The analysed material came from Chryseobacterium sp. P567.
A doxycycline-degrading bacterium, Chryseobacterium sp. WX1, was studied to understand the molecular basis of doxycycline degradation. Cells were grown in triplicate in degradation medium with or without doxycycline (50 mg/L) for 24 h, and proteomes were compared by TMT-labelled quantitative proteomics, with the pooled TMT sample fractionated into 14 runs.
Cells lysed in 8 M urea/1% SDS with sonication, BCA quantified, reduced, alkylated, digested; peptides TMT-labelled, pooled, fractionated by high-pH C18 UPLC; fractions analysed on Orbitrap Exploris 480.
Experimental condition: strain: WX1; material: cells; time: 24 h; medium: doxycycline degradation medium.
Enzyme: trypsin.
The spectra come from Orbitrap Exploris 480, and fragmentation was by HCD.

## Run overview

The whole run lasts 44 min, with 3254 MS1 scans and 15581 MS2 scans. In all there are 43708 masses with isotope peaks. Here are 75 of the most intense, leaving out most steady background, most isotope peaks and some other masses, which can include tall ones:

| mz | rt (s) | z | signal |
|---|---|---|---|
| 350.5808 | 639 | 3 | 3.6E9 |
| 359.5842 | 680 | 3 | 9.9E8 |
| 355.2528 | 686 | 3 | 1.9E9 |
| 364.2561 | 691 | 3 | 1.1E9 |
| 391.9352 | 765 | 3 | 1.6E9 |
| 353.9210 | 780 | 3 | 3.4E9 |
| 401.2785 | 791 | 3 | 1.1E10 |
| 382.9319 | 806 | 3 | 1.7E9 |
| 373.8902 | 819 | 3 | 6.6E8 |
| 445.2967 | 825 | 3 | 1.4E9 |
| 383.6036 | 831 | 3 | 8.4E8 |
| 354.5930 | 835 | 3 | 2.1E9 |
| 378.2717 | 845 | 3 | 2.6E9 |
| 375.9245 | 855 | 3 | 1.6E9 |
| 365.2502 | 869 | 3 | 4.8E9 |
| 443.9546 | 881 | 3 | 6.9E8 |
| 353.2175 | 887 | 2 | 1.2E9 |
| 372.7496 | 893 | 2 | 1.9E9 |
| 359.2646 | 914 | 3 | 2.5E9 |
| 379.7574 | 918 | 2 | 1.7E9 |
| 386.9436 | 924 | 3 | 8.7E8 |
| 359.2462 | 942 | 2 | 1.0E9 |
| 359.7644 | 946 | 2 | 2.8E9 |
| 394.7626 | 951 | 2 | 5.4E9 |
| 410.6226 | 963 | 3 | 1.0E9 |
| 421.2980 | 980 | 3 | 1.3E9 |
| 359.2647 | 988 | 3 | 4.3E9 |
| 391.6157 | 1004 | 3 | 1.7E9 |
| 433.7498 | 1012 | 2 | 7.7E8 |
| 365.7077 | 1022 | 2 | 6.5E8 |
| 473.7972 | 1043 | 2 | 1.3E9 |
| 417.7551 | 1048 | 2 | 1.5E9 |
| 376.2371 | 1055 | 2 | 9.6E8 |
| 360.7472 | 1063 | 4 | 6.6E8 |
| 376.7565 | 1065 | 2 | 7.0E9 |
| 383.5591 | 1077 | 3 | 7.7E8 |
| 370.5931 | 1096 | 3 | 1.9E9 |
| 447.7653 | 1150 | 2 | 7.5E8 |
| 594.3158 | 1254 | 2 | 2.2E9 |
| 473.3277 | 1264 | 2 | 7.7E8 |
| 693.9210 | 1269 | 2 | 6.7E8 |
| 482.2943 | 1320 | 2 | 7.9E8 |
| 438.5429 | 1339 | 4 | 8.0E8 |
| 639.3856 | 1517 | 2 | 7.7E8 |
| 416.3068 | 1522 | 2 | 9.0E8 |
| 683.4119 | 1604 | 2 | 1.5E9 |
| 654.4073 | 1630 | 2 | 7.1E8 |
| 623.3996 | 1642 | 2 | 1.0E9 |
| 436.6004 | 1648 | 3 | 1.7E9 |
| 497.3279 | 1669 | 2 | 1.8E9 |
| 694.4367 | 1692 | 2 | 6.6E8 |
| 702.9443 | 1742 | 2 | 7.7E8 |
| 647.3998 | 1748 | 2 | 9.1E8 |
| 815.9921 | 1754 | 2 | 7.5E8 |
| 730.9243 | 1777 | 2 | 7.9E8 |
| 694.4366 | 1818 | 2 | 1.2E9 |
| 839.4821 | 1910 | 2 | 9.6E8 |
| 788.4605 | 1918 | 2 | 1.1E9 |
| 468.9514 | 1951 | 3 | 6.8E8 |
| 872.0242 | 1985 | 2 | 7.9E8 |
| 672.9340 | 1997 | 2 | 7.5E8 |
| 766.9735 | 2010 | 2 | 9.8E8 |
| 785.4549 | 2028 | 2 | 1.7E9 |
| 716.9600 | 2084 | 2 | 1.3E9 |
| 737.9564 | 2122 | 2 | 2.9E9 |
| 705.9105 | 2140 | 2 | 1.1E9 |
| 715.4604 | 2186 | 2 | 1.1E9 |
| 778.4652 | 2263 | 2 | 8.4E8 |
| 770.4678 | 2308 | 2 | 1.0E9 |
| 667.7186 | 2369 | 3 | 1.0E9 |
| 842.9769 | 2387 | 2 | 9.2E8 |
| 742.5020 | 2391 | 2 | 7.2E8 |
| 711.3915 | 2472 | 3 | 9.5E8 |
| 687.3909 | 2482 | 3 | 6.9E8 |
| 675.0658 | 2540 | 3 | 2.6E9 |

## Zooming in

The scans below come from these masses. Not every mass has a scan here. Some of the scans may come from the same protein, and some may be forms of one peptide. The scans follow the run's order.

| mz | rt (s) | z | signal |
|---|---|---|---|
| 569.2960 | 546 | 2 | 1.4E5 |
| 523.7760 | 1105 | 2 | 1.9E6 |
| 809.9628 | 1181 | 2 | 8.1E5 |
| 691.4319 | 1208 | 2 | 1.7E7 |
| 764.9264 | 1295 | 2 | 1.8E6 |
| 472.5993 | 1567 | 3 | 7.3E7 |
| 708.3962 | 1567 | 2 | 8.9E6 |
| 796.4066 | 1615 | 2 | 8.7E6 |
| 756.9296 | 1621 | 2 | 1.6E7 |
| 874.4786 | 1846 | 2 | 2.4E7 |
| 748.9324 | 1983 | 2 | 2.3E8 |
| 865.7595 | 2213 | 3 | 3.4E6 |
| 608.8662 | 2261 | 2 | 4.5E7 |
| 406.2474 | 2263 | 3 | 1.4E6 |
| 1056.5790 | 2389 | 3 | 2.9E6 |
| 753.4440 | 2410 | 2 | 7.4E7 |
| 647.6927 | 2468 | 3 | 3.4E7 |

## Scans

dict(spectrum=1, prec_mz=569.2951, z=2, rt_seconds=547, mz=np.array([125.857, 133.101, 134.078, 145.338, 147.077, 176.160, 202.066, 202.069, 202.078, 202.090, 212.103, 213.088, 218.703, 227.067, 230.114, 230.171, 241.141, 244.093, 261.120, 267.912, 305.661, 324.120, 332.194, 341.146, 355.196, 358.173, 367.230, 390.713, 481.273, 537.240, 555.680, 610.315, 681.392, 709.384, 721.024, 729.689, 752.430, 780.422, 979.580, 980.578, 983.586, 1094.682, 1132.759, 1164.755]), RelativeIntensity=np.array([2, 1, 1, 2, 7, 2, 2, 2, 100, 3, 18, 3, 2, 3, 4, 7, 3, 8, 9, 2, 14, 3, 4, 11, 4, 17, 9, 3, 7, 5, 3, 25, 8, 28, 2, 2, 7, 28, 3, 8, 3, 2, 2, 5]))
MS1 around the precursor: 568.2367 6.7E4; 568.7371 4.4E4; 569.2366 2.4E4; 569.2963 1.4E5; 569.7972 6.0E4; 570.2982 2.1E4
What it could be:
1) [TMT6plex]-HNEVAPNQ: 0.99
Marked peaks:
- 147.077: y1
- 261.120: y2
- 358.173: y3
- 367.230: b1
- 481.273: b2
- 610.315: b3
- 709.384: b4
- 355.196: b4++
- 780.422: b5
- 390.713: b5++
- 244.093: y2-NH3
- 341.146: y3-NH3
- 681.392: a4
- 752.430: a5
- 212.103: internal PN
- 230.171: cleaved tag

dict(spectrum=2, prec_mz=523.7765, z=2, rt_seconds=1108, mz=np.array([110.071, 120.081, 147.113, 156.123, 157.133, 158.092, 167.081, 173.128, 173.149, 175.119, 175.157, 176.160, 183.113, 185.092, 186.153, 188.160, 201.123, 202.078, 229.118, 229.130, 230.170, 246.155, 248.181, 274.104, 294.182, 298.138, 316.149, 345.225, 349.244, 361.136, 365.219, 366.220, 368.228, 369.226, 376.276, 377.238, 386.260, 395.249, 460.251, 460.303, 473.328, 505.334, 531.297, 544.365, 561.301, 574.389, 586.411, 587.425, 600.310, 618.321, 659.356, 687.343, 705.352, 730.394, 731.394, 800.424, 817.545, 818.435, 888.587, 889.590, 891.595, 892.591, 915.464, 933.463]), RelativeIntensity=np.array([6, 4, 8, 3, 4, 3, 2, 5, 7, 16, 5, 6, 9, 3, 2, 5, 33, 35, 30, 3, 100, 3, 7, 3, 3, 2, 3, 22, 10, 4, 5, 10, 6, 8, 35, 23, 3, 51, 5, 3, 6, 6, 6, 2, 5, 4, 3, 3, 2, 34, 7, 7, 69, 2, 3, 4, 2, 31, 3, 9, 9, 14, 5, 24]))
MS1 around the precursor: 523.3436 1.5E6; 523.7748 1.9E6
What it could be:
1) LDLSGTDVAR: 0.99
Marked peaks:
- 175.119: y1
- 246.155: y2
- 345.225: y3
- 460.251: y4
- 561.301: y5
- 618.321: y6
- 705.352: y7
- 818.435: y8
- 933.463: y9
- 229.118: b2
- 158.092: y1-NH3
- 229.130: y2-NH3
- 600.310: y6-H2O
- 687.343: y7-H2O
- 800.424: y8-H2O
- 201.123: a2
- 274.104: internal GTD
- 298.138: internal DLS-H2O
- 316.149: internal DLS
- 361.136: internal SGTD

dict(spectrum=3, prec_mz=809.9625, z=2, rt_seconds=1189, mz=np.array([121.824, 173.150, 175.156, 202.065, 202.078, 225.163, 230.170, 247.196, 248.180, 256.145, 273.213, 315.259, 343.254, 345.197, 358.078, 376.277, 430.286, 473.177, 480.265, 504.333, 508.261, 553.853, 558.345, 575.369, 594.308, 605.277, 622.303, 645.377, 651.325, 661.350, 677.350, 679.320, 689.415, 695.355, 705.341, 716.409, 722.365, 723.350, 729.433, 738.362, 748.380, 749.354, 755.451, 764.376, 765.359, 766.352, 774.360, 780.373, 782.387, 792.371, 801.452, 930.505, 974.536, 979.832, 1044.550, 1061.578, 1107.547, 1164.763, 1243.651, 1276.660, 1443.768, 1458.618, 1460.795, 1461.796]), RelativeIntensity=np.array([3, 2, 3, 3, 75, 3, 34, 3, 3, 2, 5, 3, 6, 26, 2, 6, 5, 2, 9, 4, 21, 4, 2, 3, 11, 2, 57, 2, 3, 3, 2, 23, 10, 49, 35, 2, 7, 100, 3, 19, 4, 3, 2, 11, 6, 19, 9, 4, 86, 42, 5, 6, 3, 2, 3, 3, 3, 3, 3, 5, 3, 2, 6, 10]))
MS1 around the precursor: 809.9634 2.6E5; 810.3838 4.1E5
What it could be:
1) [TMT6plex]-ISQSAVDNAQK[TMT6plex]: 0.90
Marked peaks:
- 376.277: y1
- 504.333: y2
- 575.369: y3
- 689.415: y4
- 974.536: y7
- 1061.578: y8
- 1276.660: y10
- 343.254: b1
- 430.286: b2
- 558.345: b3
- 645.377: b4
- 716.409: b5
- 930.505: b7
- 1044.550: b8
- 1243.651: b10
- 315.259: a1
- 801.452: precursor-NH3++
- 230.170: cleaved tag

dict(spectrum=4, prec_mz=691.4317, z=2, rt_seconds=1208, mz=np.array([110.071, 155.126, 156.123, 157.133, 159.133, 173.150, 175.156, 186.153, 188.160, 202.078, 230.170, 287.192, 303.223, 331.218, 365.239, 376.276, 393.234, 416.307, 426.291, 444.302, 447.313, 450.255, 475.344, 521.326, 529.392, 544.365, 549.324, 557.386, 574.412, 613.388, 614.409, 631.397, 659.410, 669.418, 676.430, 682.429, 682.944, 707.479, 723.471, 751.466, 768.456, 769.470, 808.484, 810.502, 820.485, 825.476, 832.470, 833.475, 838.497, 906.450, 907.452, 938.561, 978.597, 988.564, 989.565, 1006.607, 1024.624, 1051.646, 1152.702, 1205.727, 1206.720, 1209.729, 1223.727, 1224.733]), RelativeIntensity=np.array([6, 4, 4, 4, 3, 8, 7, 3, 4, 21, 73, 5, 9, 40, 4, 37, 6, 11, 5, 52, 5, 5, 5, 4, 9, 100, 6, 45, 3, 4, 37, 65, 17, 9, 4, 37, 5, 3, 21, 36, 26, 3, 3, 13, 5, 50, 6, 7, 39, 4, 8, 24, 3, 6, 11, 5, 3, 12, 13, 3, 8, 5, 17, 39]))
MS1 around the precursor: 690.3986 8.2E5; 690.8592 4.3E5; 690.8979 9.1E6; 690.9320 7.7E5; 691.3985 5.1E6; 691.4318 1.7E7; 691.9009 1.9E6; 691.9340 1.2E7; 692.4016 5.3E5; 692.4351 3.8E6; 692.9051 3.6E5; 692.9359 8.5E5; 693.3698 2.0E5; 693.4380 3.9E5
What it could be:
1) [TMT6plex]-TLLGHSPAK[TMT6plex]: 0.99
Marked peaks:
- 376.276: y1
- 447.313: y2
- 544.365: y3
- 631.397: y4
- 768.456: y5
- 825.476: y6
- 938.561: y7
- 1051.646: y8
- 331.218: b1
- 444.302: b2
- 557.386: b3
- 614.409: b4
- 751.466: b5
- 838.497: b6
- 613.388: y4-H2O
- 426.291: b2-H2O
- 820.485: b6-H2O
- 303.223: a1
- 416.307: a2
- 529.392: a3
- 723.471: a5
- 810.502: a6
- 682.429: precursor-H2O++
- 110.071: immonium H
- 230.170: cleaved tag

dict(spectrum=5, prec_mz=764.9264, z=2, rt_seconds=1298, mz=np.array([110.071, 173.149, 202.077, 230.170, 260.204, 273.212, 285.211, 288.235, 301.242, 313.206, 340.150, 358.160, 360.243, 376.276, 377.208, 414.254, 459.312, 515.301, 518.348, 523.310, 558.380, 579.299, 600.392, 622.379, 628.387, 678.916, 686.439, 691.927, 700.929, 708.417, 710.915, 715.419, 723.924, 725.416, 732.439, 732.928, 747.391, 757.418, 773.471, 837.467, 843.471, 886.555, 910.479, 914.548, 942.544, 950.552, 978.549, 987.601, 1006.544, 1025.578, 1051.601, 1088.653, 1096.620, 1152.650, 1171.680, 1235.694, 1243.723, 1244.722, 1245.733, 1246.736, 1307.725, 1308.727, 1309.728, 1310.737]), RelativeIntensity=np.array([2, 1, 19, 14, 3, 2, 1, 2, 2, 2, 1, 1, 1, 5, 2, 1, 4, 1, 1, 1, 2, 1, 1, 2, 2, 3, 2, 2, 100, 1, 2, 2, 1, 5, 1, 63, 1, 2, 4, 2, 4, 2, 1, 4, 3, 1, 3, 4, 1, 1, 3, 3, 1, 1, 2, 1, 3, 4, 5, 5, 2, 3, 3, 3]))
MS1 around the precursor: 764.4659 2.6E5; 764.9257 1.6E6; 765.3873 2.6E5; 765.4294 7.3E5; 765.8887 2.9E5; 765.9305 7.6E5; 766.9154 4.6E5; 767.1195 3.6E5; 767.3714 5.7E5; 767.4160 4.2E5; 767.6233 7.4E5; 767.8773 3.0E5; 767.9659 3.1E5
What it could be:
1) [TMT6plex]-M[Oxidation]TTLSQVM[Oxidation]K[TMT6plex]: 0.90
Marked peaks:
- 376.276: y1
- 523.310: y2
- 622.379: y3
- 837.467: y5
- 950.552: y6
- 1051.601: y7
- 1152.650: y8
- 377.208: b1
- 579.299: b3
- 1006.544: b7
- 459.312: y2-CH4SO
- 558.380: y3-CH4SO
- 686.439: y4-CH4SO
- 773.471: y5-CH4SO
- 886.555: y6-CH4SO
- 987.601: y7-CH4SO
- 1088.653: y8-CH4SO
- 414.254: b2-CH4SO
- 515.301: b3-CH4SO
- 628.387: b4-CH4SO
- 715.419: b5-CH4SO
- 843.471: b6-CH4SO
- 942.544: b7-CH4SO
- 978.549: a7
- 732.928: precursor-CH4SO++
- 230.170: cleaved tag

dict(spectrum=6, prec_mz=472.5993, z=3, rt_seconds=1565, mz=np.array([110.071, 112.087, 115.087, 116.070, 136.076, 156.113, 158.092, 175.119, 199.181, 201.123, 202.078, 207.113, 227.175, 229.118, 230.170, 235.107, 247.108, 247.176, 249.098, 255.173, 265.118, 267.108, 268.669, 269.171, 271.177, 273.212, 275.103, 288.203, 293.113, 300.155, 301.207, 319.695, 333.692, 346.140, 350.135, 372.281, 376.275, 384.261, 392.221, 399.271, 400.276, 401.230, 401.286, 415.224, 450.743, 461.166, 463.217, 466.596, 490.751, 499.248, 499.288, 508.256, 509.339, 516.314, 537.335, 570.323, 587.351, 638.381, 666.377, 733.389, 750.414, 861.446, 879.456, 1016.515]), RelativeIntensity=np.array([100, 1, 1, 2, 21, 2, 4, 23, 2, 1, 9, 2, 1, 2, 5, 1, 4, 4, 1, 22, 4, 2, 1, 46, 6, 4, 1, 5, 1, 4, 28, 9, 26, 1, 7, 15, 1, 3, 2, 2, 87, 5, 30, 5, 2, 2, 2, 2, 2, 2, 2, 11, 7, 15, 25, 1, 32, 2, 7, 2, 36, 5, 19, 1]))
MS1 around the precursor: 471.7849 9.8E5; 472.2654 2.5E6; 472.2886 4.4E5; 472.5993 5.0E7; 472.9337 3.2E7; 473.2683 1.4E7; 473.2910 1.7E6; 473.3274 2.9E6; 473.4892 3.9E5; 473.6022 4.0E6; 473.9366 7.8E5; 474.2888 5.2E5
What it could be:
1) [TMT6plex]-AVHEYADLLR: 0.99
Marked peaks:
- 175.119: y1
- 288.203: y2
- 401.286: y3
- 516.314: y4
- 587.351: y5
- 750.414: y6
- 879.456: y7
- 1016.515: y8
- 301.207: b1
- 400.276: b2
- 537.335: b3
- 269.171: b3++
- 666.377: b4
- 333.692: b4++
- 415.224: b5++
- 450.743: b6++
- 508.256: b7++
- 158.092: y1-NH3
- 271.177: y2-NH3
- 384.261: y3-NH3
- 499.288: y4-NH3
- 570.323: y5-NH3
- 733.389: y6-NH3
- 861.446: y7-H2O
- 499.248: b7-H2O++
- 273.212: a1
- 372.281: a2
- 509.339: a3
- 638.381: a4
- 466.596: precursor-H2O+++
- 199.181: internal LL-CO
- 201.123: internal DL-CO
- 207.113: internal YA-CO
- 227.175: internal LL
- 229.118: internal DL
- 235.107: internal YA
- 249.098: internal HE-H2O
- 265.118: internal EY-CO
- 267.108: internal HE
- 275.103: internal EY-H2O
- 293.113: internal EY
- 300.155: internal ADL
- 350.135: internal YAD
- 463.217: internal YADL
- 110.071: immonium H
- 112.087: immonium R-NH3
- 136.076: immonium Y
- 230.170: cleaved tag

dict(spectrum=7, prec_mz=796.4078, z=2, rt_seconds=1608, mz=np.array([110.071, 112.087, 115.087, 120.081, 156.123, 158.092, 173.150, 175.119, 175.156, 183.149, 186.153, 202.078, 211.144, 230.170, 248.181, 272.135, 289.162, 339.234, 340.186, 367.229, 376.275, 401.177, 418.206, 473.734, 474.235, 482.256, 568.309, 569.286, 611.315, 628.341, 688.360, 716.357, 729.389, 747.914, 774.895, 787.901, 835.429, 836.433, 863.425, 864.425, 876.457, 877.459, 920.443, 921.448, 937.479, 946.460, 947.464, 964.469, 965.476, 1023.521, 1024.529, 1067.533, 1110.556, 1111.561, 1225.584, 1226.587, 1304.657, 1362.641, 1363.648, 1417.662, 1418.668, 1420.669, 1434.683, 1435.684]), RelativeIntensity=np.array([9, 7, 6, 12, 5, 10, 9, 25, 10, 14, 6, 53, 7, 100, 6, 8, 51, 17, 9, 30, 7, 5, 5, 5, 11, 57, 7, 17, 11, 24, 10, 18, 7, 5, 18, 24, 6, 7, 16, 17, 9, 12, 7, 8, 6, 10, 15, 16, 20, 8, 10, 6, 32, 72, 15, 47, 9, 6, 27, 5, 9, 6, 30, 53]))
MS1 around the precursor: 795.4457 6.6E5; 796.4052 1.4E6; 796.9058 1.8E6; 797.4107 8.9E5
What it could be:
1) [TMT6plex]-HDSFFTPIEGGR: 0.99
Marked peaks:
- 175.119: y1
- 289.162: y3
- 418.206: y4
- 628.341: y6
- 729.389: y7
- 876.457: y8
- 1023.521: y9
- 1110.556: y10
- 1225.584: y11
- 367.229: b1
- 482.256: b2
- 569.286: b3
- 716.357: b4
- 863.425: b5
- 964.469: b6
- 158.092: y1-NH3
- 272.135: y3-NH3
- 401.177: y4-NH3
- 611.315: y6-NH3
- 946.460: b6-H2O
- 473.734: b6-H2O++
- 339.234: a1
- 688.360: a4
- 835.429: a5
- 787.901: precursor-NH3++
- 340.186: internal PIE
- 110.071: immonium H
- 112.087: immonium R-NH3
- 120.081: immonium F
- 230.170: cleaved tag

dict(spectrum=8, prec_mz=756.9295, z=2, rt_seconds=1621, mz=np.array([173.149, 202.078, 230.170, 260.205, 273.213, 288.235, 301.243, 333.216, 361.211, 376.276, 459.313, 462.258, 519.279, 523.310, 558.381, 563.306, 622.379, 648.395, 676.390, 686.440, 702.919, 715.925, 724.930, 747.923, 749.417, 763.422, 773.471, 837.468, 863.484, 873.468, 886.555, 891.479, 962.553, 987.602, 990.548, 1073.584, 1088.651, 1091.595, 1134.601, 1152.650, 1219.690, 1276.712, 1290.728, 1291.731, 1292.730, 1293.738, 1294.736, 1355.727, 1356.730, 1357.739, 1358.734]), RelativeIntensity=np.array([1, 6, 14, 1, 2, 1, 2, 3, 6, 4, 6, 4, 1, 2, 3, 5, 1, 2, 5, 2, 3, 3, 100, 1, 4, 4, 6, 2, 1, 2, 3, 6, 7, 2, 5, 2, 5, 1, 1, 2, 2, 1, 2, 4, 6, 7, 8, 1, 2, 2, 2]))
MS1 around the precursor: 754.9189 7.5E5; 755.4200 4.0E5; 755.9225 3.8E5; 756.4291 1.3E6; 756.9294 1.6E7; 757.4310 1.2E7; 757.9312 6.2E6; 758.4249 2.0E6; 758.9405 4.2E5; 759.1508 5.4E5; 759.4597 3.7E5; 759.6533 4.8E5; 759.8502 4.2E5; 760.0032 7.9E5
Relative to scan 5, this peptide measures about 15.99 Da lighter. Recurring here: that scan's y1, y2, y3, y5 and y8. Shifted by that mass: that scan's b1 to 361.211, b3 to 563.306, b7 to 990.548.
What it could be:
1) [TMT6plex]-MTTLSQVM[Oxidation]K[TMT6plex]: 0.99
Marked peaks:
- 376.276: y1
- 523.310: y2
- 622.379: y3
- 837.468: y5
- 1152.650: y8
- 361.211: b1
- 462.258: b2
- 563.306: b3
- 676.390: b4
- 763.422: b5
- 891.479: b6
- 990.548: b7
- 459.313: y2-CH4SO
- 558.381: y3-CH4SO
- 686.440: y4-CH4SO
- 773.471: y5-CH4SO
- 886.555: y6-CH4SO
- 987.602: y7-CH4SO
- 1088.651: y8-CH4SO
- 873.468: b6-H2O
- 1073.584: b8-CH4SO
- 333.216: a1
- 648.395: a4
- 863.484: a6
- 962.553: a7
- 724.930: precursor-CH4SO++
- 747.923: precursor-H2O++
- 230.170: cleaved tag

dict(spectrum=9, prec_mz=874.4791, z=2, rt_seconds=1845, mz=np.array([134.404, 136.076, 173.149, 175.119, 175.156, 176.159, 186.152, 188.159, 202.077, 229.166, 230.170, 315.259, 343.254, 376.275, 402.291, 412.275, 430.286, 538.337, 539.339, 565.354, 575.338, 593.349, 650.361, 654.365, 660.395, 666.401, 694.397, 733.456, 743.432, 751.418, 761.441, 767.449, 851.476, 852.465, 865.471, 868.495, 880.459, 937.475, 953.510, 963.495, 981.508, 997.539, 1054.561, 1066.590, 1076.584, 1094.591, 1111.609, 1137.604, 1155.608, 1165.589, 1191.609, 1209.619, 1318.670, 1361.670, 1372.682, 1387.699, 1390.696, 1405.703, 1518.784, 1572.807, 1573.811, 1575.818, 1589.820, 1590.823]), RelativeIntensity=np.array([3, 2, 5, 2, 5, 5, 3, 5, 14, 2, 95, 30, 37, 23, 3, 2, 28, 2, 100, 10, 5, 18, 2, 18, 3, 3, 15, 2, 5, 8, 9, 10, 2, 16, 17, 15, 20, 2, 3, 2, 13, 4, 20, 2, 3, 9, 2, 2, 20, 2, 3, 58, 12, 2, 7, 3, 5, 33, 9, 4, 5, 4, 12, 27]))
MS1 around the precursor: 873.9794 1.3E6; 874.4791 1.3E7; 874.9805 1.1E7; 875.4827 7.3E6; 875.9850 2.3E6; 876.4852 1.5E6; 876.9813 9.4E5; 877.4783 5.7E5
What it could be:
1) [TMT6plex]-ISYTGETLDYK[TMT6plex]: 0.99
Marked peaks:
- 376.275: y1
- 539.339: y2
- 654.365: y3
- 767.449: y4
- 868.495: y5
- 997.539: y6
- 1054.561: y7
- 1155.608: y8
- 1318.670: y9
- 1405.703: y10
- 343.254: b1
- 430.286: b2
- 593.349: b3
- 694.397: b4
- 751.418: b5
- 880.459: b6
- 981.508: b7
- 1094.591: b8
- 1209.619: b9
- 1372.682: b10
- 851.476: y5-NH3
- 1137.604: y8-H2O
- 1387.699: y10-H2O
- 412.275: b2-H2O
- 575.338: b3-H2O
- 963.495: b7-H2O
- 1076.584: b8-H2O
- 1191.609: b9-H2O
- 315.259: a1
- 402.291: a2
- 565.354: a3
- 666.401: a4
- 852.465: a6
- 953.510: a7
- 1066.590: a8
- 865.471: precursor-H2O++
- 136.076: immonium Y
- 230.170: cleaved tag

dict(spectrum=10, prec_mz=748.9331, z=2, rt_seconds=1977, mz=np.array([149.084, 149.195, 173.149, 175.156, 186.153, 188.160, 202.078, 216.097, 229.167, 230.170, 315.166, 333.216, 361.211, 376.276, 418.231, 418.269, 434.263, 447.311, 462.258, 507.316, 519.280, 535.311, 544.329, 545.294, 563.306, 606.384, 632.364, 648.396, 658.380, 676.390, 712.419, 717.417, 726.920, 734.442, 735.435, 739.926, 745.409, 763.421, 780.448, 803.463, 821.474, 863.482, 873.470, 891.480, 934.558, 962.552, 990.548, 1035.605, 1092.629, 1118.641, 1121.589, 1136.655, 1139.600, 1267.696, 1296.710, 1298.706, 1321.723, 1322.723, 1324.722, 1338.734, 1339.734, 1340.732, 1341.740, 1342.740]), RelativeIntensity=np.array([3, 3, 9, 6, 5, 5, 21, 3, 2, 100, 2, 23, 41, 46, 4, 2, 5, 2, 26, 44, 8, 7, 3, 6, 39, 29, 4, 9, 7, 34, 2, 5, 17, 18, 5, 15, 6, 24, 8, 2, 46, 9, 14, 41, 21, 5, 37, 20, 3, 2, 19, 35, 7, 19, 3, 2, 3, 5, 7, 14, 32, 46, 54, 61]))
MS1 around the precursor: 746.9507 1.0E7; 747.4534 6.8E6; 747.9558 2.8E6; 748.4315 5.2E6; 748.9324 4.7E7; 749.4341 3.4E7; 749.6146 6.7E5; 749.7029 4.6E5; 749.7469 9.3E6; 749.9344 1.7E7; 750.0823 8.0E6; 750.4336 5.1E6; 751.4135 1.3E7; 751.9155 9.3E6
Compared with scan 8, the neutral mass is about 15.99 Da lighter. Recurring here: that scan's b1, b2, b3, b4, b5, b6, b7 and y1. Shifted by that mass: scan 8's y2 to 507.316, y3 to 606.384, y5 to 821.474, y8 to 1136.655.
What it could be:
1) [TMT6plex]-MTTLSQVMK[TMT6plex]: 0.99
Marked peaks:
- 376.276: y1
- 507.316: y2
- 606.384: y3
- 734.442: y4
- 821.474: y5
- 934.558: y6
- 1035.605: y7
- 1136.655: y8
- 361.211: b1
- 462.258: b2
- 563.306: b3
- 676.390: b4
- 763.421: b5
- 891.480: b6
- 990.548: b7
- 1121.589: b8
- 717.417: y4-NH3
- 803.463: y5-H2O
- 1118.641: y8-H2O
- 545.294: b3-H2O
- 658.380: b4-H2O
- 745.409: b5-H2O
- 873.470: b6-H2O
- 333.216: a1
- 434.263: a2
- 535.311: a3
- 648.396: a4
- 863.482: a6
- 962.552: a7
- 739.926: precursor-H2O++
- 216.097: internal SQ
- 315.166: internal SQV
- 230.170: cleaved tag

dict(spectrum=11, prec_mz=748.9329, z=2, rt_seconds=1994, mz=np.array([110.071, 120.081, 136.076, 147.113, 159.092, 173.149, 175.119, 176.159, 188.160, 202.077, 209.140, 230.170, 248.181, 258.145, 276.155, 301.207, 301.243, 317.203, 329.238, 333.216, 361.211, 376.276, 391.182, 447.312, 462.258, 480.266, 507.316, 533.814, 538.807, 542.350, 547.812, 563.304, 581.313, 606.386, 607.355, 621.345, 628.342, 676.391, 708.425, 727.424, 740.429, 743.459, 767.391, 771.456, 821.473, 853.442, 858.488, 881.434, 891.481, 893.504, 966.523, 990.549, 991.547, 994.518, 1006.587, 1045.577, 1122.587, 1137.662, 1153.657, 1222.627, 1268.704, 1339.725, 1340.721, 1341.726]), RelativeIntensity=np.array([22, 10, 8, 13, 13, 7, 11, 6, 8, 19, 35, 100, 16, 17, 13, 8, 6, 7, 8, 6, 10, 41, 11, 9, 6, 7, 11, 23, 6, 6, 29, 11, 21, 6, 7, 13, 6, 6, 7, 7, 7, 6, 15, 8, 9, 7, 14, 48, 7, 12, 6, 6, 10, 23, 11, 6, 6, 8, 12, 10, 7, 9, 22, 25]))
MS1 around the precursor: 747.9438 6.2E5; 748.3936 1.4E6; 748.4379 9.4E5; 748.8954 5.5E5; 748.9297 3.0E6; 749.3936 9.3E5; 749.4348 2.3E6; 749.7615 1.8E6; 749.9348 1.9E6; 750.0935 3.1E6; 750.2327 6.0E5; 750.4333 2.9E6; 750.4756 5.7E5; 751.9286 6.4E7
The same precursor as scan 10 and at about the same time. Shared peaks include that scan's b3, b4, b6, b7, y1, y2, y3 and y5.
What it could be:
1) [TMT6plex]-MTTLSQVMK[TMT6plex]: 0.90
Marked peaks:
- 376.276: y1
- 507.316: y2
- 606.386: y3
- 821.473: y5
- 361.211: b1
- 462.258: b2
- 563.304: b3
- 676.391: b4
- 891.481: b6
- 990.549: b7
- 333.216: a1
- 230.170: cleaved tag

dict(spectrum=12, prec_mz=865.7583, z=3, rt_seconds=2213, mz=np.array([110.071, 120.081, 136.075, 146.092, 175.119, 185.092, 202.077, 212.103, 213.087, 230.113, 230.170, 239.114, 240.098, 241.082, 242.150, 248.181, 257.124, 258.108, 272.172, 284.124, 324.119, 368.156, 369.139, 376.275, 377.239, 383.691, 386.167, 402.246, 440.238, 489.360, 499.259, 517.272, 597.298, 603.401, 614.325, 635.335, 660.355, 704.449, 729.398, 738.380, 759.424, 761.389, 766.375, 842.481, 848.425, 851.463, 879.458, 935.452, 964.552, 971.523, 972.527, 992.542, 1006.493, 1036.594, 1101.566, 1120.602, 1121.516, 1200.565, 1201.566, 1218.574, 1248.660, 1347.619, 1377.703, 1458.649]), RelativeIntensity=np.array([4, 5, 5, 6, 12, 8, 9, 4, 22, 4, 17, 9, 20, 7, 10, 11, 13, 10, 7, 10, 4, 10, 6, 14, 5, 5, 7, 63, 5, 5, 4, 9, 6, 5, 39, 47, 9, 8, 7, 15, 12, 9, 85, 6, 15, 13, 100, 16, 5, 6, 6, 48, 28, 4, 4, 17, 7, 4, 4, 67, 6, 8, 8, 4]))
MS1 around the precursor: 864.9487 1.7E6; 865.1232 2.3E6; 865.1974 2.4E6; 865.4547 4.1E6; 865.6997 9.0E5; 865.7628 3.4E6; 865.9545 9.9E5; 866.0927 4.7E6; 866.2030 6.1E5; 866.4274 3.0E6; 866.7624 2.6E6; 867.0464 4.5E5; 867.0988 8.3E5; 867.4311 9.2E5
What it could be:
1) [TMT6plex]-FSGNMLIQQEPDASSFPN[Deamidated]GGIR: 0.99
Marked peaks:
- 175.119: y1
- 402.246: y4
- 517.272: y5
- 614.325: y6
- 761.389: y7
- 848.425: y8
- 935.452: y9
- 1006.493: y10
- 1121.516: y11
- 1218.574: y12
- 1347.619: y13
- 377.239: b1
- 635.335: b4
- 766.375: b5
- 879.458: b6
- 992.542: b7
- 1120.602: b8
- 1248.660: b9
- 1377.703: b10
- 597.298: y6-NH3
- 1200.565: y12-H2O
- 1458.649: y14-NH3
- 738.380: a5
- 851.463: a6
- 964.552: a7
- 185.092: internal PD-CO
- 213.087: internal PD
- 230.113: internal QE-CO
- 240.098: internal QE-H2O
- 242.150: internal IQ
- 257.124: internal QQ
- 258.108: internal QE
- 284.124: internal PDA
- 368.156: internal QQE-H2O
- 386.167: internal QQE
- 120.081: immonium F
- 230.170: cleaved tag
- 1201.566: y12-H2O iso1

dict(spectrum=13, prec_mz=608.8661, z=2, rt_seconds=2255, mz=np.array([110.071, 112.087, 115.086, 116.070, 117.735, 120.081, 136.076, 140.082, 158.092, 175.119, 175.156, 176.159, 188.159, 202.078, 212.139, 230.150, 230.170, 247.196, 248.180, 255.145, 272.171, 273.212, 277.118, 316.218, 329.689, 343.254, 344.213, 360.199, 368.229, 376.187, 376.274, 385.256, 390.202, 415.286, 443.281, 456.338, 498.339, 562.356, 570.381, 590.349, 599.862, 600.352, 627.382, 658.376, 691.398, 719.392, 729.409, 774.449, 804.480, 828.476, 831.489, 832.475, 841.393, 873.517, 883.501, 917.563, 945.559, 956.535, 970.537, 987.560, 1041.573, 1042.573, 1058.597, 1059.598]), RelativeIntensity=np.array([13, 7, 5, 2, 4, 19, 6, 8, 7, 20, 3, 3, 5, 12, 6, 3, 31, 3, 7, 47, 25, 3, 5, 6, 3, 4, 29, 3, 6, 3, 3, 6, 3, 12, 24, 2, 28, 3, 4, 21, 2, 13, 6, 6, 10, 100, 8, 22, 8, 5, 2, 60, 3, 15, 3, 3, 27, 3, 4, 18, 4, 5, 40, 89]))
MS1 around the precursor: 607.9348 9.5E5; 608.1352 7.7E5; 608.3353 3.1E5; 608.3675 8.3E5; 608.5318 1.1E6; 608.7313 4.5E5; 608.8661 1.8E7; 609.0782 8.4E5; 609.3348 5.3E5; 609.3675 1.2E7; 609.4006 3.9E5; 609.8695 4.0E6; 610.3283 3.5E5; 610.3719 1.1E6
What it could be:
1) [TMT6plex]-NVFEILPR: 0.99
Marked peaks:
- 175.119: y1
- 272.171: y2
- 385.256: y3
- 498.339: y4
- 627.382: y5
- 774.449: y6
- 873.517: y7
- 344.213: b1
- 443.281: b2
- 590.349: b3
- 719.392: b4
- 832.475: b5
- 945.559: b6
- 158.092: y1-NH3
- 255.145: y2-NH3
- 368.229: y3-NH3
- 316.218: a1
- 415.286: a2
- 562.356: a3
- 691.398: a4
- 804.480: a5
- 917.563: a6
- 599.862: precursor-H2O++
- 600.352: precursor-NH3++
- 277.118: internal FE
- 376.187: internal VFE
- 390.202: internal FEI
- 112.087: immonium R-NH3
- 120.081: immonium F
- 230.170: cleaved tag

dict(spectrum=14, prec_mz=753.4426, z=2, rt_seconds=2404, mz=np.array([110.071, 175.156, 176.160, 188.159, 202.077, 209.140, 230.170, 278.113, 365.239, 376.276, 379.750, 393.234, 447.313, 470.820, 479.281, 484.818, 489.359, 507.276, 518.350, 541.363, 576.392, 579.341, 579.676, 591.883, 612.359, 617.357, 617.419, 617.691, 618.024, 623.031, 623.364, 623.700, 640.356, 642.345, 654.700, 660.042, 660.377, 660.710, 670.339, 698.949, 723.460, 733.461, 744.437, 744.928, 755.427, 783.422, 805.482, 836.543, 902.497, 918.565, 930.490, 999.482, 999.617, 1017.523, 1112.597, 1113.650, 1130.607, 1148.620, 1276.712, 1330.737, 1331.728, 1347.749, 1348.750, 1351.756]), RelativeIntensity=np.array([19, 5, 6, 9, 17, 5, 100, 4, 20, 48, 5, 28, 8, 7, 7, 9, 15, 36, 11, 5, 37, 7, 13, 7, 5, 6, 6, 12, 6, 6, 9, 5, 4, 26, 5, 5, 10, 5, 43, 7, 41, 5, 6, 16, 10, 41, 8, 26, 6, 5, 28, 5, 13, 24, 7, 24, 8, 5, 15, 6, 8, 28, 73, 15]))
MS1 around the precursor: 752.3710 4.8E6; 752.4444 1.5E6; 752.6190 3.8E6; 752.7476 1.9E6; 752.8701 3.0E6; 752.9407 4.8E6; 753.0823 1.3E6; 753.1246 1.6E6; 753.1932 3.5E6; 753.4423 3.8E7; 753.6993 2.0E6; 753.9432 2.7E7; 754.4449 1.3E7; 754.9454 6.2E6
What it could be:
1) [TMT6plex]-YNYLFSLK[TMT6plex]: 0.99
Marked peaks:
- 376.276: y1
- 489.359: y2
- 576.392: y3
- 723.460: y4
- 836.543: y5
- 1113.650: y7
- 393.234: b1
- 507.276: b2
- 670.339: b3
- 783.422: b4
- 930.490: b5
- 1017.523: b6
- 1130.607: b7
- 1112.597: b7-H2O
- 365.239: a1
- 479.281: a2
- 642.345: a3
- 755.427: a4
- 902.497: a5
- 744.437: precursor-H2O++
- 744.928: precursor-NH3++
- 278.113: internal NY
- 230.170: cleaved tag

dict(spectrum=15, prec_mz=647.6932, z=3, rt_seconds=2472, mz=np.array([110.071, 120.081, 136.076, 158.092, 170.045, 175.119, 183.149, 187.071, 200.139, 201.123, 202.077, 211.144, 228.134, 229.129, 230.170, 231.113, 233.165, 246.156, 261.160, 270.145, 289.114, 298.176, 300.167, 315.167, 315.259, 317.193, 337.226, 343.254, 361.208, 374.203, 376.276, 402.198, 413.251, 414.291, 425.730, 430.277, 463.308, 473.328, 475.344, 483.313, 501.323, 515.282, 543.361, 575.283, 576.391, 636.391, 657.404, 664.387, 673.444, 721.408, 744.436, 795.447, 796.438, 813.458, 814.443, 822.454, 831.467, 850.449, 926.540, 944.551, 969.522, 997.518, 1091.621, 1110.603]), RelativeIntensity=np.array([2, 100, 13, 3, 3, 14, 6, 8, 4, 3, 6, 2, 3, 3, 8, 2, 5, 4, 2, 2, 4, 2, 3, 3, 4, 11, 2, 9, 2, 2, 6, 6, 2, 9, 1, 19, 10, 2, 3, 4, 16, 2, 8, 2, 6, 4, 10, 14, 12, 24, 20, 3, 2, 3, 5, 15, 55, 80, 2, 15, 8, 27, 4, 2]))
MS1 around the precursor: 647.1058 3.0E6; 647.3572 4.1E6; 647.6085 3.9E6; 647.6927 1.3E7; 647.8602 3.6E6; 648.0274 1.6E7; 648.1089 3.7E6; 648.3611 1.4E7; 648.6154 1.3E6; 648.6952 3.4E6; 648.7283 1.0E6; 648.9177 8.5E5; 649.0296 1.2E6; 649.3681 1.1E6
What it could be:
1) [TMT6plex]-IASYGEFLSSNIIAAR: 0.99
Marked peaks:
- 175.119: y1
- 246.156: y2
- 317.193: y3
- 430.277: y4
- 543.361: y5
- 657.404: y6
- 744.436: y7
- 831.467: y8
- 944.551: y9
- 1091.621: y10
- 343.254: b1
- 414.291: b2
- 501.323: b3
- 664.387: b4
- 721.408: b5
- 850.449: b6
- 997.518: b7
- 1110.603: b8
- 158.092: y1-NH3
- 229.129: y2-NH3
- 300.167: y3-NH3
- 413.251: y4-NH3
- 813.458: y8-H2O
- 814.443: y8-NH3
- 926.540: y9-H2O
- 483.313: b3-H2O
- 315.259: a1
- 473.328: a3
- 636.391: a4
- 822.454: a6
- 969.522: a7
- 187.071: internal GE
- 200.139: internal NI-CO
- 201.123: internal LS
- 228.134: internal NI
- 233.165: internal FL-CO
- 261.160: internal FL
- 289.114: internal SSN
- 315.167: internal SNI
- 402.198: internal LSSN
- 120.081: immonium F
- 136.076: immonium Y
- 230.170: cleaved tag

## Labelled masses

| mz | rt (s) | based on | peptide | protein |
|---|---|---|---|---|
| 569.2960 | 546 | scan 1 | [TMT6plex]-HNEVAPNQ | Glutamine synthetase type III (A0A411DRI2) |
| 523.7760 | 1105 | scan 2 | LDLSGTDVAR | Bifunctional aspartate kinase/homoserine dehydrogenase I (A0AAD0YWK1) |
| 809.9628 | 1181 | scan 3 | [TMT6plex]-ISQSAVDNAQK[TMT6plex] | TolC family protein (A0A411DS24) |
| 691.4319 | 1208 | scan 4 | [TMT6plex]-TLLGHSPAK[TMT6plex] | Glutamine synthetase type III (A0A411DRI2) |
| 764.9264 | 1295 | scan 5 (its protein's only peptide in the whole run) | [TMT6plex]-M[Oxidation]TTLSQVM[Oxidation]K[TMT6plex] | Phosphoribosylpyrophosphate synthetase (A0A411DSE5) (rests on one peptide) |
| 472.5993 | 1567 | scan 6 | [TMT6plex]-AVHEYADLLR | Glutamine synthetase type III (A0A411DRI2) |
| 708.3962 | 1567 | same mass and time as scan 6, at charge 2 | [TMT6plex]-AVHEYADLLR | Glutamine synthetase type III (A0A411DRI2) |
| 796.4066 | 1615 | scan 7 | [TMT6plex]-HDSFFTPIEGGR | Glutamine synthetase type III (A0A411DRI2) |
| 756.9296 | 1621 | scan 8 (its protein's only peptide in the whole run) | [TMT6plex]-MTTLSQVM[Oxidation]K[TMT6plex] | Phosphoribosylpyrophosphate synthetase (A0A411DSE5) (rests on one peptide) |
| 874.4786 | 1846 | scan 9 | [TMT6plex]-ISYTGETLDYK[TMT6plex] | Glutamine synthetase type III (A0A411DRI2) |
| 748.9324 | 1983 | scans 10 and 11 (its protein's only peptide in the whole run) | [TMT6plex]-MTTLSQVMK[TMT6plex] | Phosphoribosylpyrophosphate synthetase (A0A411DSE5) (rests on one peptide) |
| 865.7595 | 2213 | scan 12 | [TMT6plex]-FSGNMLIQQEPDASSFPN[Deamidated]GGIR | Glutamine synthetase type III (A0A411DRI2) |
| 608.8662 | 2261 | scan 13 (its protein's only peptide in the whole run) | [TMT6plex]-NVFEILPR | Pseudouridine synthase (A0A411DTX6) (rests on one peptide) |
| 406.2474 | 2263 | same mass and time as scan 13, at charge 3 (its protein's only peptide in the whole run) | [TMT6plex]-NVFEILPR | Pseudouridine synthase (A0A411DTX6) (rests on one peptide) |
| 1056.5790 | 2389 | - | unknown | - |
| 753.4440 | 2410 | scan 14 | [TMT6plex]-YNYLFSLK[TMT6plex] | TolC family protein (A0A411DS24) |
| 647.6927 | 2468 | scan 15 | [TMT6plex]-IASYGEFLSSNIIAAR | Bifunctional aspartate kinase/homoserine dehydrogenase I (A0AAD0YWK1) |

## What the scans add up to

- Scans 1, 4, 6, 7, 9 and 12: 6 peptides of Glutamine synthetase type III (EU348_18090, A0A411DRI2, Chryseobacterium indologenes). These scans cover residues 104-115, 120-141, 172-182, 240-248, 286-293 and 380-389 of its 731 residues.
- Scans 2 and 15: 2 peptides of Bifunctional aspartate kinase/homoserine dehydrogenase I (EG352_11435, A0AAD0YWK1, Chryseobacterium indologenes). These scans cover residues 120-135 and 676-685 of its 816 residues.
- Scans 3 and 14: 2 peptides of TolC family protein (EU348_18935, A0A411DS24, Chryseobacterium indologenes). These scans cover residues 151-161 and 421-428 of its 440 residues.